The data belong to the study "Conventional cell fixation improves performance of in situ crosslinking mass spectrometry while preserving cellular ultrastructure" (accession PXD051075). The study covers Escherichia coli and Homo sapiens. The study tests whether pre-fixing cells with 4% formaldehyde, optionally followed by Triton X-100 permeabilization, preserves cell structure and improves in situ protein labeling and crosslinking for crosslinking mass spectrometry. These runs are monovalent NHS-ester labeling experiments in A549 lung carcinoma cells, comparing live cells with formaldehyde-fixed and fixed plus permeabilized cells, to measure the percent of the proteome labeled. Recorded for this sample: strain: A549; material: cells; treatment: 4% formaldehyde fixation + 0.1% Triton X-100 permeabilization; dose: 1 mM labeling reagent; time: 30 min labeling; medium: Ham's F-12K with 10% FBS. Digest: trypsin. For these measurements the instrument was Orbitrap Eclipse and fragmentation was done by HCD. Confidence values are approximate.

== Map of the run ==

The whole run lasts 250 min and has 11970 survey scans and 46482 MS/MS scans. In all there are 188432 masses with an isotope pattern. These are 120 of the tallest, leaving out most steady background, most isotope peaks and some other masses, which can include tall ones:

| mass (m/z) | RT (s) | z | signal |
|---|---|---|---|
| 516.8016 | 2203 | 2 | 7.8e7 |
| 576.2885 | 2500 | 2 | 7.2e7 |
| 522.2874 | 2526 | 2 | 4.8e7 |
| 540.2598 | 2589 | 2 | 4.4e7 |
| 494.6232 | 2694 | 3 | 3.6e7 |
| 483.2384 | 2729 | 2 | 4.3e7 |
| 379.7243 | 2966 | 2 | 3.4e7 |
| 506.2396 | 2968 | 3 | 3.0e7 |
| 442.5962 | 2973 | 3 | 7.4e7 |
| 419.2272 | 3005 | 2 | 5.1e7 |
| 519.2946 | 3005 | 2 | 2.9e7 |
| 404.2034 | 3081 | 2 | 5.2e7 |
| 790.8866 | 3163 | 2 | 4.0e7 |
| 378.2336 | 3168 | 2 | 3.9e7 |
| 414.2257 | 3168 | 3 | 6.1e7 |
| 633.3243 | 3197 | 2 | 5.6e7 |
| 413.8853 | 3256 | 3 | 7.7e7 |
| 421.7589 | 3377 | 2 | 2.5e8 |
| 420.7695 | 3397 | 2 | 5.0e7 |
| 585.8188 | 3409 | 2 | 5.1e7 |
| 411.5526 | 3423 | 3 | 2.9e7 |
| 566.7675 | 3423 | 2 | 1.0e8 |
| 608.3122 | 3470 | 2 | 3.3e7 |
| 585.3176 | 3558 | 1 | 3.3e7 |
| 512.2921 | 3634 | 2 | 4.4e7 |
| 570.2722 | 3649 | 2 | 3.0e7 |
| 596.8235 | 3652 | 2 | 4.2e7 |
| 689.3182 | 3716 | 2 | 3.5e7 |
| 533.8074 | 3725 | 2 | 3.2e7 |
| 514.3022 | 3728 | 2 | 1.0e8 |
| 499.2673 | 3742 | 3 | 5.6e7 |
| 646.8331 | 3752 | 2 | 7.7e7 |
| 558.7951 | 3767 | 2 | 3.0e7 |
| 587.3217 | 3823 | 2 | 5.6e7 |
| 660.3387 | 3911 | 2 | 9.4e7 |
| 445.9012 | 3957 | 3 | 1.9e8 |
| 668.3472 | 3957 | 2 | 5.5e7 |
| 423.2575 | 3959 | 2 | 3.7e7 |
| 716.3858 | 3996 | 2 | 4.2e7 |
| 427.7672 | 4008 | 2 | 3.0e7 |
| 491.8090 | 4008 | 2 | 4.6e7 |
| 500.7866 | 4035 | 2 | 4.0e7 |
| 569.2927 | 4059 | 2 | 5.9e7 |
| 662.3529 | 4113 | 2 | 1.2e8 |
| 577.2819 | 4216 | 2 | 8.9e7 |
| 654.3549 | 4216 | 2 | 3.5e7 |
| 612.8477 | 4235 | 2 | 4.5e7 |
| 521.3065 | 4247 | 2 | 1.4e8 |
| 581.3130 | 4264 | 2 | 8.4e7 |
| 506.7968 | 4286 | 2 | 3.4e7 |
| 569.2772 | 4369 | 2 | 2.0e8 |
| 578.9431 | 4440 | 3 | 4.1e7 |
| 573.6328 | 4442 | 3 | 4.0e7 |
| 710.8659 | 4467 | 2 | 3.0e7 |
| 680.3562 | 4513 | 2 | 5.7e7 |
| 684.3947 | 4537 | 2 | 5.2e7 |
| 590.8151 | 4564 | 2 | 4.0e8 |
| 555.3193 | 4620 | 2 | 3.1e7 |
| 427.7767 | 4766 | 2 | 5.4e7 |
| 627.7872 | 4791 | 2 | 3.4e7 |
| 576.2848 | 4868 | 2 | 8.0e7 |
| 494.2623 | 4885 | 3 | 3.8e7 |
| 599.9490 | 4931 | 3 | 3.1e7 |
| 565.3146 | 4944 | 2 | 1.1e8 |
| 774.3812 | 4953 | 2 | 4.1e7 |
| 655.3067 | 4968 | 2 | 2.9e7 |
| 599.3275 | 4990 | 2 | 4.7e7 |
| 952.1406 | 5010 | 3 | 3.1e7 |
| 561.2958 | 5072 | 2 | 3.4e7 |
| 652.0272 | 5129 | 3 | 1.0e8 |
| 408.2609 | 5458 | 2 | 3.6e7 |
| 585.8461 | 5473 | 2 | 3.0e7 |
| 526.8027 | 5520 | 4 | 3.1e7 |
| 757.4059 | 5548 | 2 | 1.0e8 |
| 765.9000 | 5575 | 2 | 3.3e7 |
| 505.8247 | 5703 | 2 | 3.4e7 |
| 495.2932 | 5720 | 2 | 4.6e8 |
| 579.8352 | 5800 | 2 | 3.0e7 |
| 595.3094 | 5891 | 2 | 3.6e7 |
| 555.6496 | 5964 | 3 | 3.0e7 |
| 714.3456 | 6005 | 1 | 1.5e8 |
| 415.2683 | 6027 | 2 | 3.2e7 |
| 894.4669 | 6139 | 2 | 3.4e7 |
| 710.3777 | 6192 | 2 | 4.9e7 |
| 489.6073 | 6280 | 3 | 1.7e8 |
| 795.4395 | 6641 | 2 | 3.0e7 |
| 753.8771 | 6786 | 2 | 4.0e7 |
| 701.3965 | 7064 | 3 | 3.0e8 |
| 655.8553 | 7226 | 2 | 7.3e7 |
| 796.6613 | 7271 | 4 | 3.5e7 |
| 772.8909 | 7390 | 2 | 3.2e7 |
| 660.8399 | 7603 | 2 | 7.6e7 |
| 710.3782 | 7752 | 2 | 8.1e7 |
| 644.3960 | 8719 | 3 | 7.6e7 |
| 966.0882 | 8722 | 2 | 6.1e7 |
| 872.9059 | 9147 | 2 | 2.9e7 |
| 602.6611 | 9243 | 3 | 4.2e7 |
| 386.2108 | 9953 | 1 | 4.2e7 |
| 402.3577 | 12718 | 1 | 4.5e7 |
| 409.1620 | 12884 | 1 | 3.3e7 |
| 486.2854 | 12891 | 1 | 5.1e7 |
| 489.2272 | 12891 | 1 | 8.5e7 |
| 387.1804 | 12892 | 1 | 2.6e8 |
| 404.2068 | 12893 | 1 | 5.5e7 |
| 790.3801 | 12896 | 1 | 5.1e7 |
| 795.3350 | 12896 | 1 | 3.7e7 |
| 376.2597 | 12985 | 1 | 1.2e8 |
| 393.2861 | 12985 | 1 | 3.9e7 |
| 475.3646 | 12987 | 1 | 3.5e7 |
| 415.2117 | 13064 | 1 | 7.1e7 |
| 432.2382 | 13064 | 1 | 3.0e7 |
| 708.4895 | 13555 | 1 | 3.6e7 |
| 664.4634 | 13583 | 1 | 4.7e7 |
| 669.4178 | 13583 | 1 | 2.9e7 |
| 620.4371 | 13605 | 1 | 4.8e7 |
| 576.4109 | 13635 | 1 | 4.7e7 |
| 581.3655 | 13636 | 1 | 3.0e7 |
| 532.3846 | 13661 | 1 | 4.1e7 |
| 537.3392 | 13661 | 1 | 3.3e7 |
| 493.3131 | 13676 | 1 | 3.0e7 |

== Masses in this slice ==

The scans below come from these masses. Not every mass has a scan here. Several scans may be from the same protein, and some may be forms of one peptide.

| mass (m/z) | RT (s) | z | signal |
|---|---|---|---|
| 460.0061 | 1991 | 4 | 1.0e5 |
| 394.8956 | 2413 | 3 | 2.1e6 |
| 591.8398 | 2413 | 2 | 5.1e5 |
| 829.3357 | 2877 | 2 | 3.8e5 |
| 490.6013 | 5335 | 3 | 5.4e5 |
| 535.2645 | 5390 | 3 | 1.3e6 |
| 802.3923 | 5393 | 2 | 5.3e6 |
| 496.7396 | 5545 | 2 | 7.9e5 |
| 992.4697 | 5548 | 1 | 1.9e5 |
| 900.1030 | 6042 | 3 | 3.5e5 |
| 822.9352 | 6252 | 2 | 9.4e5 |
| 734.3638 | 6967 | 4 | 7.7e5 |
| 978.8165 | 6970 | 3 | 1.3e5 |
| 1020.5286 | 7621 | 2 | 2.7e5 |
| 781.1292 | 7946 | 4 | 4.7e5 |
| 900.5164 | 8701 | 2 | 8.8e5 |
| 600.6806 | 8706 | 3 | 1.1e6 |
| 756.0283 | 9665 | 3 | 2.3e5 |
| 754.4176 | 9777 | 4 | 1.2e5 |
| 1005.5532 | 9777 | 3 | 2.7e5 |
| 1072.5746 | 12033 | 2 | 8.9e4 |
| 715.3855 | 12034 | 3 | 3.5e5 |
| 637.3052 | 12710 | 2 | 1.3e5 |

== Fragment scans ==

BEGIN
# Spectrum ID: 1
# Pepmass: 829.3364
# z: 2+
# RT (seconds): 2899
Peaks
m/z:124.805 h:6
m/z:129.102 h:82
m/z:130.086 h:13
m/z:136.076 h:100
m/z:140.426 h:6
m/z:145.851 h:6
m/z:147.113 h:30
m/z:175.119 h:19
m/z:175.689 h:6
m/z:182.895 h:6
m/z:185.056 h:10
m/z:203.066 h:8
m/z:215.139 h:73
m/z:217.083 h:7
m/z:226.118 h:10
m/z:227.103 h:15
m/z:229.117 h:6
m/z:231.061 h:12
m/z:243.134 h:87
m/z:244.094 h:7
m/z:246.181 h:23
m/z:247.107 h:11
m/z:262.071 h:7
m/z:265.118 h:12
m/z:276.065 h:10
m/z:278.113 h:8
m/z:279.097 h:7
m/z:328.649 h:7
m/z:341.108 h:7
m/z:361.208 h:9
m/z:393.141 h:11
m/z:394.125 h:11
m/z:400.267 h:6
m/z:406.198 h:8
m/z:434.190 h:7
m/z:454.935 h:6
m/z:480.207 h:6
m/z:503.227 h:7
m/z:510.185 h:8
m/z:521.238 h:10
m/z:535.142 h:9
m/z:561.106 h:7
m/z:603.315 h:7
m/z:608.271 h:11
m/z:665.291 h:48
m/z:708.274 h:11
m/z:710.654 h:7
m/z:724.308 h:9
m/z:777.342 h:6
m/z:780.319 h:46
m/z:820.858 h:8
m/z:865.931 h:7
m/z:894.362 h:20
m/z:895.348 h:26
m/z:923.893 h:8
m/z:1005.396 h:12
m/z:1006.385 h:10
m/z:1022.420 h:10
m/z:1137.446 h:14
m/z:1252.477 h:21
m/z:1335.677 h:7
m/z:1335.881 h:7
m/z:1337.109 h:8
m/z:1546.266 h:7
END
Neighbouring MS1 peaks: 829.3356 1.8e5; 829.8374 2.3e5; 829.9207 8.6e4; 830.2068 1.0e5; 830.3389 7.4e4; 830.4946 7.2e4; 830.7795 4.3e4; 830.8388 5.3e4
Annotated peaks: {"y1-H2O": 129.102, "y1-NH3": 130.086, "Y immonium": 136.076, "y1": 147.113, "int. N(+0.98)D-CO": 203.066, "a2": 215.139, "int. N(+0.98)D": 231.061, "b2": 243.134, "int. DQ": 244.094, "y2": 246.181, "int. C(+57.02)D": 276.065, "int. YN(+0.98)": 279.097, "y3": 361.208, "int. YN(+0.98)D": 394.125, "b3": 406.198, "y4-H2O": 503.227, "y4": 521.238, "y5": 608.271, "y6": 665.291, "y12²⁺": 708.274, "y7": 780.319, "y8": 894.362, "y9-NH3": 1005.396, "y9": 1022.420, "y11": 1252.477}
Peptide call: IEYN(+0.98)DQNDGSC(+57.02)DVK
Reliability: 0.99

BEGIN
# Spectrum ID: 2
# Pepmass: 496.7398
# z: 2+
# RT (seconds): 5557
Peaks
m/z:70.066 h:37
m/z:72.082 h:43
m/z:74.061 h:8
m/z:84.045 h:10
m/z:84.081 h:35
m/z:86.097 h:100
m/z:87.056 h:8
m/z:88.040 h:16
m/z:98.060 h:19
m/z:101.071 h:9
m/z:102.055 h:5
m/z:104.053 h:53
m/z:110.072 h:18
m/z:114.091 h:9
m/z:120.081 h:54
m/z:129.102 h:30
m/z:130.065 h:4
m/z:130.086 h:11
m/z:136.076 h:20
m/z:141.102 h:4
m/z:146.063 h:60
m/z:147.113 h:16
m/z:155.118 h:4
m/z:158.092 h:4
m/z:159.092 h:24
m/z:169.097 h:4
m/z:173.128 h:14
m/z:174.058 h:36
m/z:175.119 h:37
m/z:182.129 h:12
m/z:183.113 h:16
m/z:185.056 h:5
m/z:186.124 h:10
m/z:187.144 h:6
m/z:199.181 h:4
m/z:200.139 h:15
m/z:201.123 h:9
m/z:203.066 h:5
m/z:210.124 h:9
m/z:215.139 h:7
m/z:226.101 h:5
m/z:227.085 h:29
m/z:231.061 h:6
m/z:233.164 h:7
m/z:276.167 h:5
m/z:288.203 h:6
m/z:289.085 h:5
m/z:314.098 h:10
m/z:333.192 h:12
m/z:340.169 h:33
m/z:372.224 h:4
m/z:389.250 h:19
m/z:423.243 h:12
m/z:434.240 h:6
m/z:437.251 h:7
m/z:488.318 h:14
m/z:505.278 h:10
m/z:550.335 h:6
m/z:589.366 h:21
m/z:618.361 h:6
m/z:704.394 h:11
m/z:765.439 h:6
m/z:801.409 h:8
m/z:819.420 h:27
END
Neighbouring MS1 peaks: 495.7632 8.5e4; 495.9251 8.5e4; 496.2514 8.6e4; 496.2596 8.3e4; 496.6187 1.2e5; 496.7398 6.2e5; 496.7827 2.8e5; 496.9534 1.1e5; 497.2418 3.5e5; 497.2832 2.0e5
Annotated peaks: {"E-H2O immonium": 84.045, "L/I immonium": 86.097, "D immonium": 88.040, "E immonium": 102.055, "M immonium": 104.053, "a1": 146.063, "y1-NH3": 158.092, "b1": 174.058, "y1": 175.119, "y2": 288.203, "b2": 289.085, "y4": 488.318, "y6": 704.394, "y7-H2O": 801.409, "y7": 819.420}
Peptide call: (+42.01)-MDESSLLR
Reliability: 0.99

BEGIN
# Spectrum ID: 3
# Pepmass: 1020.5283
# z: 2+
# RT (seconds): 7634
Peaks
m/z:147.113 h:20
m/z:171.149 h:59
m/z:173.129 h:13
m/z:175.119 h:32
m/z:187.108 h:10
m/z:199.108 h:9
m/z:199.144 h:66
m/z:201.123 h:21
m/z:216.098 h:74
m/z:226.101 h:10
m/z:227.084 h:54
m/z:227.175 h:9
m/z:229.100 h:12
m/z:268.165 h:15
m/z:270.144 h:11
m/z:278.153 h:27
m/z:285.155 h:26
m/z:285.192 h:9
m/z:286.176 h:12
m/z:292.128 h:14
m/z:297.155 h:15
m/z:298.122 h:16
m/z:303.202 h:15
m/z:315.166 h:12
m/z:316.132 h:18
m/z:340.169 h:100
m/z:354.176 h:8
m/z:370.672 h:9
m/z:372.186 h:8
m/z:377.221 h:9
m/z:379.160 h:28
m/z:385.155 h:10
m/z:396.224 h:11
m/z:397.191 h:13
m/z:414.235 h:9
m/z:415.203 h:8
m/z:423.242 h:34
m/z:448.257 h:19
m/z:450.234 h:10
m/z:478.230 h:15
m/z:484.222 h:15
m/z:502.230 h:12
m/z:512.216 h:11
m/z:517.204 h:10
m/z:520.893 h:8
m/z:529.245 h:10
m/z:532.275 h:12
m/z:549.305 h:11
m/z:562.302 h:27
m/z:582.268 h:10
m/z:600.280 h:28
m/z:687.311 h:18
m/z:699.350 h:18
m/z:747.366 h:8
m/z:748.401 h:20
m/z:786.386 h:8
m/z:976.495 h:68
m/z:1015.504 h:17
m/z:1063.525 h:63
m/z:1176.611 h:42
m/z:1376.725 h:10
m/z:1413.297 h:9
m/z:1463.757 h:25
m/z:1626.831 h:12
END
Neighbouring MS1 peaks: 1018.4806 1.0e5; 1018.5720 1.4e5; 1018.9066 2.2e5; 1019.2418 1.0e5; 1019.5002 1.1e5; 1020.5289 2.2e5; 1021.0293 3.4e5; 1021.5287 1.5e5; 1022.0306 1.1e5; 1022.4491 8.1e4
Annotated peaks: {"y1": 147.113, "a2": 171.149, "b2": 199.144, "b3-H2O": 268.165, "y2": 278.153, "int. VNA": 285.155, "b3": 286.176, "int. VSQ-H2O": 297.155, "int. SPM-H2O": 298.122, "int. VSQ": 315.166, "int. SPM": 316.132, "int. SVNA": 372.186, "y3": 377.221, "int. SQY": 379.160, "b4-H2O": 396.224, "b4": 414.235, "int. PMSV": 415.203, "y4": 448.257, "int. VSQY": 478.230, "int. PMSVN": 529.245, "y5": 562.302, "int. PMSVNA": 600.280, "y7": 748.401, "y9": 976.495, "y10": 1063.525, "y11": 1176.611, "y13": 1376.725, "y14": 1463.757, "y15": 1626.831}
Peptide call: VVSQYSSLLSPMSVNAVMK
Reliability: 0.99

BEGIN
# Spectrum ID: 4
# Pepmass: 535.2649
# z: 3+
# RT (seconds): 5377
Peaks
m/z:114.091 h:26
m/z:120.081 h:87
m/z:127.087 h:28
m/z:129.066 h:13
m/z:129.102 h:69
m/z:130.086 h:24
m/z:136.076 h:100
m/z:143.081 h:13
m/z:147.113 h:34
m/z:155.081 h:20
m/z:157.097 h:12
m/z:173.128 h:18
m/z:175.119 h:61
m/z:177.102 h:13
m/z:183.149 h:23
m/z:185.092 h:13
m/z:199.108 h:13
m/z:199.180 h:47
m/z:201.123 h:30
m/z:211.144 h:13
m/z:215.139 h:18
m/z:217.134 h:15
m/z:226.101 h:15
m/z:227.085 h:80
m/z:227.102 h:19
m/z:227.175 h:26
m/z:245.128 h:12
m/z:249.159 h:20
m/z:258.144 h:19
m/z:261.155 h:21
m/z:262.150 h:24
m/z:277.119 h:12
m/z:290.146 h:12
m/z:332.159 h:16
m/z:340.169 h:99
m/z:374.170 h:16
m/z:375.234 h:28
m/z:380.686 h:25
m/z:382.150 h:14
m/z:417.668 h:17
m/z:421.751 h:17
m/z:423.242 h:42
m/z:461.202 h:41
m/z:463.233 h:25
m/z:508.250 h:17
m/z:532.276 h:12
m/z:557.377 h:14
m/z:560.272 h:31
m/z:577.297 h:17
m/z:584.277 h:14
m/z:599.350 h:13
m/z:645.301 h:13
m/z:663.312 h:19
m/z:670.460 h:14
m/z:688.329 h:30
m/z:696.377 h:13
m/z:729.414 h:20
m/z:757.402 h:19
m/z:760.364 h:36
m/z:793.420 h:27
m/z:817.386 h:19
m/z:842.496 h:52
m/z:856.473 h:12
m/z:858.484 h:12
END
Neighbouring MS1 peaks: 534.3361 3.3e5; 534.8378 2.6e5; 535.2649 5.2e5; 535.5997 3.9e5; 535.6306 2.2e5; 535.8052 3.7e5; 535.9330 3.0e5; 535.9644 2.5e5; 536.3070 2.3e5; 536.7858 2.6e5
Annotated peaks: {"F immonium": 120.081, "y1-H2O": 129.102, "y1-NH3": 130.086, "y1": 147.113, "a2": 157.097, "b2": 185.092, "y2-NH3": 258.144, "b3": 332.159, "int. PFE": 374.170, "y7²⁺": 380.686, "b4": 461.202, "y4": 463.233, "a5": 532.276, "b5": 560.272, "y6-H2O": 645.301, "y6": 663.312, "b6": 688.329, "y7": 760.364, "y8": 817.386}
Peptide call: SPFEVQVGPEAGMQK
Reliability: 0.99

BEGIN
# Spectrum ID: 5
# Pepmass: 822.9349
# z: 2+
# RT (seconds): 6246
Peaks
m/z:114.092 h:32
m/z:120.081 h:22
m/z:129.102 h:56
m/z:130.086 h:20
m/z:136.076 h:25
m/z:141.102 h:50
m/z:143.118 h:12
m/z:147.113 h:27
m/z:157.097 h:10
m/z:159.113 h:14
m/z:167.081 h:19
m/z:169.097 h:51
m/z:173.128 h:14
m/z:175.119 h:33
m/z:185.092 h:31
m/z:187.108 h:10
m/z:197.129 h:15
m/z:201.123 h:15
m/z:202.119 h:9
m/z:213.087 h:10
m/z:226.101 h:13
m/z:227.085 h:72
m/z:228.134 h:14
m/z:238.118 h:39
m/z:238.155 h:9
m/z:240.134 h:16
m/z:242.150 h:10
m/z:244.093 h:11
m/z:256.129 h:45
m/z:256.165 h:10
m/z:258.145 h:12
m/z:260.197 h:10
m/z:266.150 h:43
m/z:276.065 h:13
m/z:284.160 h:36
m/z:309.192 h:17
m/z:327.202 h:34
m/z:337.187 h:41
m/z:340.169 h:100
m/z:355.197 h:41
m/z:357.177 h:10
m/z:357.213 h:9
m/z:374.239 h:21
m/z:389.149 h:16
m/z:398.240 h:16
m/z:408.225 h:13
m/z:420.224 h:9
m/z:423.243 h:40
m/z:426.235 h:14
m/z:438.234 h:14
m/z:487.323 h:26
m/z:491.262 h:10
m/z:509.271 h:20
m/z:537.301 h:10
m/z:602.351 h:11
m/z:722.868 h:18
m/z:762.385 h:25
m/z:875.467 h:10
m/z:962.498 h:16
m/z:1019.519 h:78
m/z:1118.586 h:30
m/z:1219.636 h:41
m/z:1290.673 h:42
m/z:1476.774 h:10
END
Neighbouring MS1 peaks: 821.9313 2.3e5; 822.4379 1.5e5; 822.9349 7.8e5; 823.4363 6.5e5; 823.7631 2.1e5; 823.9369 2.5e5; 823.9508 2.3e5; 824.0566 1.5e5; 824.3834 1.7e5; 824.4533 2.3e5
Annotated peaks: {"y1-H2O": 129.102, "y1-NH3": 130.086, "a2": 141.102, "y1": 147.113, "int. VG": 157.097, "int. SV-CO": 159.113, "int. PS-H2O": 167.081, "b2": 169.097, "int. TV-CO": 173.128, "int. PS": 185.092, "int. SV": 187.108, "int. TV": 201.123, "a3": 228.134, "b3-H2O": 238.118, "int. SVA-H2O": 240.134, "b3": 256.129, "int. SVA": 258.145, "y2": 260.197, "int. PSV-H2O": 266.150, "int. C(+57.02)D": 276.065, "int. PSV": 284.160, "a4": 327.202, "b4-H2O": 337.187, "b4": 355.197, "y3-NH3": 357.213, "y3": 374.239, "int. IC(+57.02)D": 389.149, "a5": 398.240, "b5-H2O": 408.225, "b5": 426.235, "y4": 487.323, "b6-H2O": 509.271, "y5": 602.351, "y6": 762.385, "y7": 875.467, "y8": 962.498, "y9": 1019.519, "y10": 1118.586, "y11": 1219.636, "y12": 1290.673, "y14": 1476.774}
Peptide call: APSVATVGSIC(+57.02)DLNLK
Reliability: 0.99

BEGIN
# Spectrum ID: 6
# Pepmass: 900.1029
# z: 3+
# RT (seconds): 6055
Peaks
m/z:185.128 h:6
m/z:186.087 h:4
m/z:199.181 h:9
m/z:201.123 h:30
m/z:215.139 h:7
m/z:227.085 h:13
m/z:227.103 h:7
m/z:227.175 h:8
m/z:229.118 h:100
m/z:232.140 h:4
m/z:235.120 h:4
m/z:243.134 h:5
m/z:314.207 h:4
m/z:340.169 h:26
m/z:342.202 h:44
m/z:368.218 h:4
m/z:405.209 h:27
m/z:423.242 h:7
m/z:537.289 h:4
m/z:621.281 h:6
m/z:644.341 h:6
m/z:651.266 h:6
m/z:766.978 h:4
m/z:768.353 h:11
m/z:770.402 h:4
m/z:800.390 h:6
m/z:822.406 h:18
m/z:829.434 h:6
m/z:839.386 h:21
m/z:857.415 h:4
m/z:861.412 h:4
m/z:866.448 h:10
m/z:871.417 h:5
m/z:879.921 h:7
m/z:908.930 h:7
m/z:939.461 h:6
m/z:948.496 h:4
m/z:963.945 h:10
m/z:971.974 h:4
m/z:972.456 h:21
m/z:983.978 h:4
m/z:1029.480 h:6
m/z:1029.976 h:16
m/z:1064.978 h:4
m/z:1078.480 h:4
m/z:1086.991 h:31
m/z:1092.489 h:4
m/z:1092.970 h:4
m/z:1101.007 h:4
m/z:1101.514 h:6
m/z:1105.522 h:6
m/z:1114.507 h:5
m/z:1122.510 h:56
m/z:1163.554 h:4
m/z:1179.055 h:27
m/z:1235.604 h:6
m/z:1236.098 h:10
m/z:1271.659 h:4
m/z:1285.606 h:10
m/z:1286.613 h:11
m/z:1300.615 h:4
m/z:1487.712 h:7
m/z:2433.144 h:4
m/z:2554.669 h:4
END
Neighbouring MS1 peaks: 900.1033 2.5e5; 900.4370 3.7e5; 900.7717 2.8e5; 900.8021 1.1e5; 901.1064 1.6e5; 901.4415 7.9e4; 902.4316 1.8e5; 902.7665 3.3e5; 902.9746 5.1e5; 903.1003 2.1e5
Annotated peaks: {"int. IA": 185.128, "int. AN": 186.087, "int. II-CO": 199.181, "a2": 201.123, "int. EI-CO": 215.139, "int. II": 227.175, "b2": 229.118, "int. EI": 243.134, "a3": 314.207, "b3": 342.202, "y3": 405.209, "y5": 621.281, "y6": 768.353, "y14²⁺": 822.406, "y7": 839.386, "y15-NH3²⁺": 871.417, "y15²⁺": 879.921, "y17-NH3²⁺": 963.945, "y17²⁺": 972.456, "y18²⁺": 1029.976, "y19-NH3²⁺": 1078.480, "y19²⁺": 1086.991, "y9": 1101.514, "y20²⁺": 1122.510, "y21²⁺": 1179.055, "y22²⁺": 1235.604, "y22²⁺ iso1": 1236.098, "y11": 1285.606, "y11 iso1": 1286.613, "y13": 1487.712}
Peptide call: VEIIANDQGN(+0.98)RTTPSYVAFTDTER
Reliability: 0.50
Could also be: VEILANDQGN(+0.98)RTTPSYVAFTDTER (prob. 0.50)
Leucine and isoleucine cannot be told apart here.

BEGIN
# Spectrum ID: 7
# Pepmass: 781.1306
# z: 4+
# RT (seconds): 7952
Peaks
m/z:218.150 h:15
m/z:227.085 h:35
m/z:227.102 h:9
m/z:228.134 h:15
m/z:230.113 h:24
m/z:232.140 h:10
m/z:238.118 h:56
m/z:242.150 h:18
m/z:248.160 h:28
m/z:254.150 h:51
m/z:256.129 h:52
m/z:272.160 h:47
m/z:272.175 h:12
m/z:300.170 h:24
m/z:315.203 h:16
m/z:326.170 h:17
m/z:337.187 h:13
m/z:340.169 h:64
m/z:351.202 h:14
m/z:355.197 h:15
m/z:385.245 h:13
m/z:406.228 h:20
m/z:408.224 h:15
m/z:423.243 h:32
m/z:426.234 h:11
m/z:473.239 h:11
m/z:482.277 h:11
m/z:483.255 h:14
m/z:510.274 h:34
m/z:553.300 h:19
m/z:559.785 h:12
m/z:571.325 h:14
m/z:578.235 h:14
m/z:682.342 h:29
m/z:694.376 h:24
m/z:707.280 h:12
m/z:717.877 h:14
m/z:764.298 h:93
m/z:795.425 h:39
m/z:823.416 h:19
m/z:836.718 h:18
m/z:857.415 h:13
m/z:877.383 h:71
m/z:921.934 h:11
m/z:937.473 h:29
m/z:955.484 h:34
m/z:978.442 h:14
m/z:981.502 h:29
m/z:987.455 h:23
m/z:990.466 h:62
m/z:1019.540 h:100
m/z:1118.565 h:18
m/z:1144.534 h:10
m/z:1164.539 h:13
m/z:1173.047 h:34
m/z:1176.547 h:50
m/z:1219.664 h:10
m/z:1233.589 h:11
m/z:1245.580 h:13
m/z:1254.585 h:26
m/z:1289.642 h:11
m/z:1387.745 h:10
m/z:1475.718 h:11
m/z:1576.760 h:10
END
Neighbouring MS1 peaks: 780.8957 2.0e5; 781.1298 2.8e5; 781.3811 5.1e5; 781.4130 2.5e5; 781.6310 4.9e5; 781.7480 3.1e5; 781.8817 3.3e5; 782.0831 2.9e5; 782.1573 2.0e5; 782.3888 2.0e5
Annotated peaks: {"int. TAG": 230.113, "int. AGL": 242.150, "y2": 248.160, "b3-H2O": 254.150, "b3": 272.160, "b4-H2O": 355.197, "y4": 406.228, "b5-H2O": 426.234, "b6-H2O": 483.255, "y5": 553.300, "y9²⁺": 559.785, "y6": 682.342, "y7": 795.425, "y21³⁺": 836.718, "y14²⁺": 857.415, "y15²⁺": 921.934, "y16-H2O²⁺": 978.442, "y8": 981.502, "y16²⁺": 987.455, "y9": 1118.565, "y19²⁺": 1144.534, "y20-NH3²⁺": 1164.539, "y20²⁺": 1173.047, "y10": 1233.589, "y21-H2O²⁺": 1245.580, "y21²⁺": 1254.585, "y12": 1475.718, "y13": 1576.760}
Peptide call: VATTAGLYGSNLMEHTEIDHWLEFSATK
Reliability: 0.99
Apparently also in the isolation window: ASGPGLNTTGVPASLPVEFTIDAK [z=3] - y2 218.150, y6 694.376, y7 823.416, b11 955.484, y9 1019.540, y11 1219.664, y13 1387.745

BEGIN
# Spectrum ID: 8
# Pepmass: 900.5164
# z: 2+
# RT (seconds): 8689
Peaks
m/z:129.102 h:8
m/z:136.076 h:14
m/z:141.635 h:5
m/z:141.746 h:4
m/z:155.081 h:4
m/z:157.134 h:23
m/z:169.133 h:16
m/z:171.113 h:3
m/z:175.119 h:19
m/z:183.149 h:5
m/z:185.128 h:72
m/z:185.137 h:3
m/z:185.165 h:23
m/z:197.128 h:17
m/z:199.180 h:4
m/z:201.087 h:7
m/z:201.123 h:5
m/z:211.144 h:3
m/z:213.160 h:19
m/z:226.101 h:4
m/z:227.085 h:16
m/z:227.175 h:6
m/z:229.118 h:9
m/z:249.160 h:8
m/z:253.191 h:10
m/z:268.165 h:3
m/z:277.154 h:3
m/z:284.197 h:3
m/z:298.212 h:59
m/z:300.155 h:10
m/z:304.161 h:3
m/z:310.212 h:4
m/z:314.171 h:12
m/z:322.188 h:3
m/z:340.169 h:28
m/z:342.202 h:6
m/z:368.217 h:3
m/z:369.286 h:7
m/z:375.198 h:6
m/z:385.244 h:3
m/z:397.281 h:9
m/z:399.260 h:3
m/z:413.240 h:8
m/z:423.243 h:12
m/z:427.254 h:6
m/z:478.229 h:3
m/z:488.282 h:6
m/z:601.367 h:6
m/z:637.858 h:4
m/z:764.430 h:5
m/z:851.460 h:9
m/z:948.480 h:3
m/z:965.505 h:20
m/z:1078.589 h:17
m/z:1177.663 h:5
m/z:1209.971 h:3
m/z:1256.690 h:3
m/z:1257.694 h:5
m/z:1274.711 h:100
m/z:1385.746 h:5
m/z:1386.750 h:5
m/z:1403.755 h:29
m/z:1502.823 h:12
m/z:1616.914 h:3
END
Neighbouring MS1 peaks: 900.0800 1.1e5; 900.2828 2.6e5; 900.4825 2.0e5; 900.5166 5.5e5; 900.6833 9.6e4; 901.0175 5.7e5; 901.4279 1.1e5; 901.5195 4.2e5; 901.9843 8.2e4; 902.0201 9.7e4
Annotated peaks: {"Y immonium": 136.076, "a2": 157.134, "int. PV-CO": 169.133, "y1": 175.119, "b2": 185.128, "int. LV-CO": 185.165, "int. PV": 197.128, "int. LL-CO": 199.180, "int. AE": 201.087, "int. VE-CO": 201.123, "int. LV": 213.160, "int. LL": 227.175, "int. VE": 229.118, "int. YL-CO": 249.160, "int. YL": 277.154, "b3": 298.212, "y2": 304.161, "int. PVI": 310.212, "int. LAE": 314.171, "int. LVE": 342.202, "a4": 369.286, "y3": 375.198, "b4": 397.281, "int. LLAE": 427.254, "int. INSY": 478.229, "y4": 488.282, "y5": 601.367, "y11²⁺": 637.858, "y6": 764.430, "y7": 851.460, "y8-NH3": 948.480, "y8": 965.505, "y9": 1078.589, "y10": 1177.663, "y11-H2O": 1256.690, "y11-NH3": 1257.694, "y11": 1274.711, "y12-H2O": 1385.746, "y12-H2O iso1": 1386.750, "y12": 1403.755, "y13": 1502.823}
Peptide call: ALLVEPVINSYLLAER
Reliability: 0.99

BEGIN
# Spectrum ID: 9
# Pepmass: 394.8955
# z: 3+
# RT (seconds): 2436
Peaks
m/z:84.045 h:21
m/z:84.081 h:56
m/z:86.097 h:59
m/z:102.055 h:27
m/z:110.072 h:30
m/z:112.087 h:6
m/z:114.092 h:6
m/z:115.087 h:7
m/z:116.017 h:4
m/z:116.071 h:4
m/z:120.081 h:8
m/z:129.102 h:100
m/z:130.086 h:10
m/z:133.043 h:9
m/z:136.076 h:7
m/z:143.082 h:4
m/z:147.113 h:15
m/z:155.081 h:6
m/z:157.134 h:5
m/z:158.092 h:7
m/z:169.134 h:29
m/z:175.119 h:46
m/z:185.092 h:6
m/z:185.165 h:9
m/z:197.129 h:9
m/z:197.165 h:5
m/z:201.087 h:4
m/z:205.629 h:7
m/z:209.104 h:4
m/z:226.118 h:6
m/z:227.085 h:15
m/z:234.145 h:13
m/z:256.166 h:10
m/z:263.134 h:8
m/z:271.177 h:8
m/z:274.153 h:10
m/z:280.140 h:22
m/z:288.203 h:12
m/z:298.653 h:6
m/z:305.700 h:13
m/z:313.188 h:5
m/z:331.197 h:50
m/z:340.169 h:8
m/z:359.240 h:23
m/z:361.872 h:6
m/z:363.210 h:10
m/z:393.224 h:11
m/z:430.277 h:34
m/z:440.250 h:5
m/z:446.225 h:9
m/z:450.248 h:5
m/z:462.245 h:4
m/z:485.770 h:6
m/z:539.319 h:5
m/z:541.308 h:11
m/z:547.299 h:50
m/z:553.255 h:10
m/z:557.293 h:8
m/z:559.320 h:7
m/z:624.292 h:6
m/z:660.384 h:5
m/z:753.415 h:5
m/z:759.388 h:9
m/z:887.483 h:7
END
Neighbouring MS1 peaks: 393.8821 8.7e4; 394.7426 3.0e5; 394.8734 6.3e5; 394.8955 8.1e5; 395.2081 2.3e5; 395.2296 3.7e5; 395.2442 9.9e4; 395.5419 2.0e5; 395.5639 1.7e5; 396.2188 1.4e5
Annotated peaks: {"K-NH3 immonium": 84.081, "y1-H2O": 129.102, "y1-NH3": 130.086, "y1": 147.113, "a2": 169.134, "b2": 197.129, "y2": 234.145, "y3-H2O": 313.188, "y3": 331.197, "y10³⁺": 361.872, "y4": 446.225, "b5": 539.319, "y7": 759.388, "y8": 887.483}
Peptide call: VPVKDVVDPSK
Reliability: 0.99
Apparently also in the isolation window: AAHLC(+57.02)AEAALR [z=3] - b2 143.082, y1 175.119, b3 280.140, y2 288.203, y3 359.240, b4 393.224, y4 430.277, b5 553.255, y5 559.320, b6 624.292

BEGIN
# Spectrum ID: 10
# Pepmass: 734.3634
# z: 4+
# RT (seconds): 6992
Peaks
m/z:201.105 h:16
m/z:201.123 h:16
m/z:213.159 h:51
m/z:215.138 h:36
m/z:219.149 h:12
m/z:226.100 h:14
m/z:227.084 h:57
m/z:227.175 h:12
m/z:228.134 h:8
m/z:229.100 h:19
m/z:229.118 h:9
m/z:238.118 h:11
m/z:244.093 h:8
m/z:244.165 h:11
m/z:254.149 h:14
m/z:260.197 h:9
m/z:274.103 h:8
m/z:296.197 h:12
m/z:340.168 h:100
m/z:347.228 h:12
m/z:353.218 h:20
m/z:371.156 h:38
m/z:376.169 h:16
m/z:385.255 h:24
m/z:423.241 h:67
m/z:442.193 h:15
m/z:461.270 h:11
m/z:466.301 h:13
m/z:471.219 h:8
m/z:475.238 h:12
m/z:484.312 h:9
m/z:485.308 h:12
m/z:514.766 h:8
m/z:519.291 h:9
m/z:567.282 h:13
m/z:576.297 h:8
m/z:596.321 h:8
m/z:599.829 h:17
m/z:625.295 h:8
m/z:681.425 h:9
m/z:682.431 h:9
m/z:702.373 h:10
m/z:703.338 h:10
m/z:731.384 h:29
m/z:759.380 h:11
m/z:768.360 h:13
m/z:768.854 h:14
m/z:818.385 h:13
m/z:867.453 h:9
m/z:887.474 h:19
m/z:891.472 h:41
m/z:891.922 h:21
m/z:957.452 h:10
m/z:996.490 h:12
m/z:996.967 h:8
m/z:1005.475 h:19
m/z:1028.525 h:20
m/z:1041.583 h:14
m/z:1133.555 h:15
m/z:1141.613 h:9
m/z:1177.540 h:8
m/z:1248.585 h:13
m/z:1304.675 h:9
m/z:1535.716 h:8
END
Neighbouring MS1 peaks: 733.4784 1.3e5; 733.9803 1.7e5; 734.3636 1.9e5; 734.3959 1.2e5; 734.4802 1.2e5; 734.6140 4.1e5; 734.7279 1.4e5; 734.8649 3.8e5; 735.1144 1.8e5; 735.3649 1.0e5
Annotated peaks: {"b2": 213.159, "y2": 260.197, "int. SAD": 274.103, "y3": 347.228, "int. PSAD": 371.156, "int. PMF": 376.169, "int. PSADA": 442.193, "y4": 461.270, "b5-H2O": 466.301, "int. PMFV": 475.238, "b5": 484.312, "y9²⁺": 567.282, "y5": 576.297, "y13²⁺": 768.360, "y13²⁺ iso1": 768.854, "y7": 867.453, "y8": 996.490, "y17-NH3²⁺": 996.967, "y17²⁺": 1005.475, "y9": 1133.555, "y21²⁺": 1177.540, "y10": 1248.585, "y13": 1535.716}
Peptide call: VIISAPSADAPMFVMGVN(+0.98)HEKYDNSLK
Reliability: 0.99

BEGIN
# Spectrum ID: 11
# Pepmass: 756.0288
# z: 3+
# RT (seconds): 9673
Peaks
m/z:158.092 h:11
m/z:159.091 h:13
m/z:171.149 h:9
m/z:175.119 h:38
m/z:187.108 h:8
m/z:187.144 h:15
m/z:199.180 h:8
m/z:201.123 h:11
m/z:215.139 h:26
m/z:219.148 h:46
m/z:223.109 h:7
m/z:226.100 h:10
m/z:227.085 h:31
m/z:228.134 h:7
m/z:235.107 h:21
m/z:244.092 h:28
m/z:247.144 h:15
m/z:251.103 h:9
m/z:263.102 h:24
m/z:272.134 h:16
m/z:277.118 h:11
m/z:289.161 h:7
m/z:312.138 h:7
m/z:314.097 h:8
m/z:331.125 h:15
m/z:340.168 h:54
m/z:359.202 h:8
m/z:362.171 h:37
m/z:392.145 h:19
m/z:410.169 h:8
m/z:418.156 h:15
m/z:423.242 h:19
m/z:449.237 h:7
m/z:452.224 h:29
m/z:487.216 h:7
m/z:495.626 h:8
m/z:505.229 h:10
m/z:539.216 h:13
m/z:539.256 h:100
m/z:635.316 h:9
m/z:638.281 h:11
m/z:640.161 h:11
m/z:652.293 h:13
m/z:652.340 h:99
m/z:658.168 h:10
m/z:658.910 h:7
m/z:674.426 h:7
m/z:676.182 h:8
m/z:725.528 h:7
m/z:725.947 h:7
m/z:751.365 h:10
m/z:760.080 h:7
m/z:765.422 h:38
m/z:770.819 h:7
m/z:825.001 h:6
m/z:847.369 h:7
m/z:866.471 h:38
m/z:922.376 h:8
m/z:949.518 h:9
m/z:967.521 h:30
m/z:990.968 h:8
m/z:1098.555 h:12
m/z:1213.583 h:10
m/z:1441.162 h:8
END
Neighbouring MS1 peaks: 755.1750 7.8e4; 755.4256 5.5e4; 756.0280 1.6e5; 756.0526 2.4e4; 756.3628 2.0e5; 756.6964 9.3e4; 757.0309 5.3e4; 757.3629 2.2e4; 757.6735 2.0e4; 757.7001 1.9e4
Annotated peaks: {"y1-NH3": 158.092, "y1": 175.119, "int. TL-CO": 187.144, "int. LS": 201.123, "int. TL": 215.139, "a2": 219.148, "int. SY-CO": 223.109, "int. FD-CO": 235.107, "int. QD": 244.092, "b2": 247.144, "int. SY": 251.103, "int. FD": 263.102, "y2-NH3": 272.134, "int. FE": 277.118, "y2": 289.161, "int. SQD": 331.125, "b3": 362.171, "int. DFE": 392.145, "int. FDF": 410.169, "int. SSQD": 418.156, "y3": 452.224, "int. DFEL": 505.229, "int. FDFE": 539.216, "y4": 539.256, "y5-NH3": 635.316, "b5": 638.281, "y5": 652.340, "b6": 751.365, "y6": 765.422, "y7": 866.471, "y8": 967.521, "y9": 1098.555, "y10": 1213.583}
Peptide call: VFDFELSSQDMTTLLSYNR
Reliability: 0.99

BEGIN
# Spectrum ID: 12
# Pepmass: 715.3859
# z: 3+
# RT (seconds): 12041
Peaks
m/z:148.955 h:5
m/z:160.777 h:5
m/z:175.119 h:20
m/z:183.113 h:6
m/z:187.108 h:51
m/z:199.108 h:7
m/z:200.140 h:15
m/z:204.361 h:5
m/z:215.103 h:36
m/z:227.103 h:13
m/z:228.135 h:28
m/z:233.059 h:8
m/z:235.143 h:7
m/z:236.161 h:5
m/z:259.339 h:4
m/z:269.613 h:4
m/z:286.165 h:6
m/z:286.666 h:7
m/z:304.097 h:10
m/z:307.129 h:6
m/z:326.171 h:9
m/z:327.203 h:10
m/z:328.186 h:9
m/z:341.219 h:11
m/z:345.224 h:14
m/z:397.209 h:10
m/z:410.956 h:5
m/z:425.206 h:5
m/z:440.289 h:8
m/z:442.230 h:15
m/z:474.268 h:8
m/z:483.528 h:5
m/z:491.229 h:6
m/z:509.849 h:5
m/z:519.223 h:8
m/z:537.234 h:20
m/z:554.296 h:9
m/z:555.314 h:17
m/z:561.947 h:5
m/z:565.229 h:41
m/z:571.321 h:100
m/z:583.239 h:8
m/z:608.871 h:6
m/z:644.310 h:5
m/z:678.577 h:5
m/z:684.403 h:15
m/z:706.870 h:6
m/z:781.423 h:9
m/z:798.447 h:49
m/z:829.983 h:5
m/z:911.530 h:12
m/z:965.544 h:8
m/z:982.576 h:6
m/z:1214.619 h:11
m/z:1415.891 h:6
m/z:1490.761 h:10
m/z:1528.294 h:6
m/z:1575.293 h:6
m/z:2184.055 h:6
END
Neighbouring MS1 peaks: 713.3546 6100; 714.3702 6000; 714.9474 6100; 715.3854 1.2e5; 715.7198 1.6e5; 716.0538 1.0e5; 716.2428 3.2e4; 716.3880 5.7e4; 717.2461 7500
Annotated peaks: {"y1": 175.119, "a2": 187.108, "int. PE-CO": 199.108, "int. LN-CO": 200.140, "b2": 215.103, "int. PE": 227.103, "int. LN": 228.135, "int. CE": 233.059, "y5²⁺": 286.165, "int. CEA": 304.097, "int. PEV": 326.171, "int. VLN": 327.203, "b3": 328.186, "int. LNL": 341.219, "y3": 345.224, "int. PEVA": 397.209, "b4-NH3": 425.206, "int. VLNL": 440.289, "b4": 442.230, "y4": 474.268, "y5-NH3": 554.296, "b5": 555.314, "y5": 571.321, "y6": 684.403, "y7-NH3": 781.423, "y7": 798.447, "y8": 911.530, "y9": 982.576, "y11": 1214.619, "y13": 1490.761}
Peptide call: DVLNLVYLCEALNLPEVAR
Reliability: 0.99

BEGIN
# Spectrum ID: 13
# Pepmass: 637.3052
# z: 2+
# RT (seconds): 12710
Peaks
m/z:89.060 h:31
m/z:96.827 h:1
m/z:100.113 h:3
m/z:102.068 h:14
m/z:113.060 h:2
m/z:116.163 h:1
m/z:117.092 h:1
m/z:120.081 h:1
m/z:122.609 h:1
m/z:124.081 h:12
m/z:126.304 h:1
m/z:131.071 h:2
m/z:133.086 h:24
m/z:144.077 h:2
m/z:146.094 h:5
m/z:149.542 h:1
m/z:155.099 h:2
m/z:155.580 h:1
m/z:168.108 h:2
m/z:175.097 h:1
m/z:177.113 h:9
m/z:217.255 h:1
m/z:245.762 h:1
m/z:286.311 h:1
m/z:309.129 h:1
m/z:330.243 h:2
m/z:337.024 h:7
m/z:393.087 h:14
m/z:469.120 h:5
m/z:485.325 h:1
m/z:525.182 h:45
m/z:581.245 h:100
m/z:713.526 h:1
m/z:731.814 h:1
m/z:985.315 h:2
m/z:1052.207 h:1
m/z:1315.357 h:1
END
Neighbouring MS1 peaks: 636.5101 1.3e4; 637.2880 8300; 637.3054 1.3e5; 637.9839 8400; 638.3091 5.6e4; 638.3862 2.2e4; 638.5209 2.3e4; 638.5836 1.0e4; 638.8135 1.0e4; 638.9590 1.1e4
Annotated peaks: {"y4": 581.245}
Peptide call: NTYKSVQMM(+15.99)R
Reliability: 0.30
Could also be: NTYKSVQM(+15.99)MR (prob. 0.25)
These differ only in where the modification sits.

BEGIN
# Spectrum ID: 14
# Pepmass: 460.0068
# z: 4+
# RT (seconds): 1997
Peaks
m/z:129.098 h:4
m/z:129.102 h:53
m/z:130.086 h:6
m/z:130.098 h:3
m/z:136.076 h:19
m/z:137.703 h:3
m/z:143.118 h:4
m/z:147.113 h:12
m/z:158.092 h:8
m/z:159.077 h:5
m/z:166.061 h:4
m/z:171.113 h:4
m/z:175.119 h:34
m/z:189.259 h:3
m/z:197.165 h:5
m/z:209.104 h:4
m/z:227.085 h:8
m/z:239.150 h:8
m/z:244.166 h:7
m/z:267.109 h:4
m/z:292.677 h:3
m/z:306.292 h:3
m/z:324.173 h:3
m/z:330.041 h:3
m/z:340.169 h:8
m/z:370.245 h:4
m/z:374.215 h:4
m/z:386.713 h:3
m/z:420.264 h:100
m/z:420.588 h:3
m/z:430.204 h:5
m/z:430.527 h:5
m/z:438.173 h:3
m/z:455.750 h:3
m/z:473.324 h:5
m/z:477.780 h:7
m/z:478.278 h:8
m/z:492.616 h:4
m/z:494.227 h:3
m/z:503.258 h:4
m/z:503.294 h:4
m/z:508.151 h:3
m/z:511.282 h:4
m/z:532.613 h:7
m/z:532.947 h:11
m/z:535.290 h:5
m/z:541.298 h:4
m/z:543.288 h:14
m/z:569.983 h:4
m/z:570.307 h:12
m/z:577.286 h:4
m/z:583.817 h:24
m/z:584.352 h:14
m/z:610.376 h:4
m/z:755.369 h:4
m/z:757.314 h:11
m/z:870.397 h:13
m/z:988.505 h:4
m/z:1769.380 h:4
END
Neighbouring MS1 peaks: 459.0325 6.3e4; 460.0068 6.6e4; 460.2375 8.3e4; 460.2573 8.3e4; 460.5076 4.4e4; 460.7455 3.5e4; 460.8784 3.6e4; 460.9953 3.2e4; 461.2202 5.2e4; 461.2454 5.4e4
Annotated peaks: {"y1-NH3": 158.092, "int. TG": 159.077, "y1": 175.119, "y5²⁺": 292.677, "y3": 374.215, "y7²⁺": 420.264, "int. TGRD": 430.204, "parent-NH3⁴⁺": 455.750, "y8²⁺": 477.780, "y8²⁺ iso1": 478.278, "y14³⁺": 532.613, "y14³⁺ iso1": 532.947, "y9²⁺": 535.290, "y15³⁺": 570.307, "y10²⁺": 583.817, "y5": 584.352}
Peptide call: KLTGRDPN(+0.98)DVRPIQAR
Reliability: 0.98

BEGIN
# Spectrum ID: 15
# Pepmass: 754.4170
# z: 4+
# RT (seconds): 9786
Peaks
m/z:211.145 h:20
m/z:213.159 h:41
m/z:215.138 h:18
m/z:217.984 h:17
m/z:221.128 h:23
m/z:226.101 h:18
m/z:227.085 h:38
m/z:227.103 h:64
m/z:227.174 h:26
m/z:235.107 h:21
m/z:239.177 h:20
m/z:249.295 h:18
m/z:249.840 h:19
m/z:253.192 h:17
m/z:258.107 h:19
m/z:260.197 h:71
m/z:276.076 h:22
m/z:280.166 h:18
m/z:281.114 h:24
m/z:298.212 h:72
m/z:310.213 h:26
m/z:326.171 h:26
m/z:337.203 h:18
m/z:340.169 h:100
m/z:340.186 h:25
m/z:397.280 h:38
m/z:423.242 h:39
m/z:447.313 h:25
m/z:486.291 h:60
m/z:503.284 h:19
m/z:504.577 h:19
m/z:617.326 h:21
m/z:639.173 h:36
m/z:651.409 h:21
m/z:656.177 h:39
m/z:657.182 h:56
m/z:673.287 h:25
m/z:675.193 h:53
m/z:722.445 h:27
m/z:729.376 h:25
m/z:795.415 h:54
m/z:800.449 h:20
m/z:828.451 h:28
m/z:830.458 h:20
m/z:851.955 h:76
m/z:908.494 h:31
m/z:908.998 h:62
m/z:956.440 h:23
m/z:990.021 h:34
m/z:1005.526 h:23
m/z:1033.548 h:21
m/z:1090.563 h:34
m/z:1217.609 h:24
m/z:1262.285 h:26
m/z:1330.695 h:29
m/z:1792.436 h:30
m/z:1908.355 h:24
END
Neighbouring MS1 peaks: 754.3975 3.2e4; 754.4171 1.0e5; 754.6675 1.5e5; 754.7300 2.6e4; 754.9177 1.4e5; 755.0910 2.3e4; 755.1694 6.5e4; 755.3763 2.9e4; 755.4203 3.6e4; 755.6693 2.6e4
Annotated peaks: {"y2": 260.197, "b3": 298.212, "int. PVI": 310.213, "int. VEP": 326.171, "int. PEI": 340.186, "b4": 397.280, "y4": 486.291, "y10²⁺": 617.326, "b7": 722.445, "y6": 729.376, "y13²⁺": 795.415, "y14²⁺": 851.955, "y15²⁺": 908.494, "y15²⁺ iso1": 908.998, "y16²⁺": 990.021, "y8": 1005.526, "y17²⁺": 1033.548, "y18²⁺": 1090.563}
Peptide call: ALLVEPVINSYLLAERDLYLENPEIK
Reliability: 0.99

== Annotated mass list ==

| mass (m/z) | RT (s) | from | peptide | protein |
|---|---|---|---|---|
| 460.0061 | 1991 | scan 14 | KLTGRDPN(+0.98)DVRPIQAR | PNN |
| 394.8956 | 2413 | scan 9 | VPVKDVVDPSK | FLNB |
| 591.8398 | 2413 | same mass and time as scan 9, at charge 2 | VPVKDVVDPSK | FLNB |
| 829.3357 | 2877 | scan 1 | IEYN(+0.98)DQNDGSC(+57.02)DVK | FLNB |
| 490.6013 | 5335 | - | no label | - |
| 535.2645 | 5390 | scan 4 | SPFEVQVGPEAGMQK | FLNB |
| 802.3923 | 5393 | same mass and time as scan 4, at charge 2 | SPFEVQVGPEAGMQK | FLNB |
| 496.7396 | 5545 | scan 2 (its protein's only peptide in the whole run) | (+42.01)-MDESSLLR | MAST3 (rests on one peptide) |
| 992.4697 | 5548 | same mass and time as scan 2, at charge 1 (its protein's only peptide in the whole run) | (+42.01)-MDESSLLR | MAST3 (rests on one peptide) |
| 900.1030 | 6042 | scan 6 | VEIIANDQGN(+0.98)RTTPSYVAFTDTER (I or L uncertain) | HSPA8 (or a close relative) |
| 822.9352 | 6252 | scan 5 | APSVATVGSIC(+57.02)DLNLK | FLNB |
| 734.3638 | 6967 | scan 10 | VIISAPSADAPMFVMGVN(+0.98)HEKYDNSLK | GAPDH |
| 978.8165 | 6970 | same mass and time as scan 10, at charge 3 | VIISAPSADAPMFVMGVN(+0.98)HEKYDNSLK | GAPDH |
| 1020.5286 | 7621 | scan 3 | VVSQYSSLLSPMSVNAVMK | CCT4 |
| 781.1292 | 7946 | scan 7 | VATTAGLYGSNLMEHTEIDHWLEFSATK | EPRS1 |
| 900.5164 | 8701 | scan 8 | ALLVEPVINSYLLAER | TGM2 |
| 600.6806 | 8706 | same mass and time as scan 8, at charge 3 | ALLVEPVINSYLLAER | TGM2 |
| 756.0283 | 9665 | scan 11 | VFDFELSSQDMTTLLSYNR | AKR1B1 |
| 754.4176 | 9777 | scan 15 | ALLVEPVINSYLLAERDLYLENPEIK | TGM2 |
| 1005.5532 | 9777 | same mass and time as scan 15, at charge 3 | ALLVEPVINSYLLAERDLYLENPEIK | TGM2 |
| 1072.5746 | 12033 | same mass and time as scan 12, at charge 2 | DVLNLVYLCEALNLPEVAR | UGDH |
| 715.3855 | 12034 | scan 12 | DVLNLVYLCEALNLPEVAR | UGDH |
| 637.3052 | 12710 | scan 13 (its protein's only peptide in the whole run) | NTYKSVQMM(+15.99)R (only a guess) | SERPINB4, if the peptide is right (rests on one peptide) |

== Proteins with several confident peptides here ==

- Scans 1, 4, 5 and 9: 4 peptides of Filamin-B (FLNB, O75369). These scans cover residues 537-551, 594-607, 1413-1423 and 2105-2120 of its 2602 residues.
- Scans 8 and 15: 2 peptides of Protein-glutamine gamma-glutamyltransferase 2 (TGM2, P21980). These scans cover residues 565-590 of its 687 residues.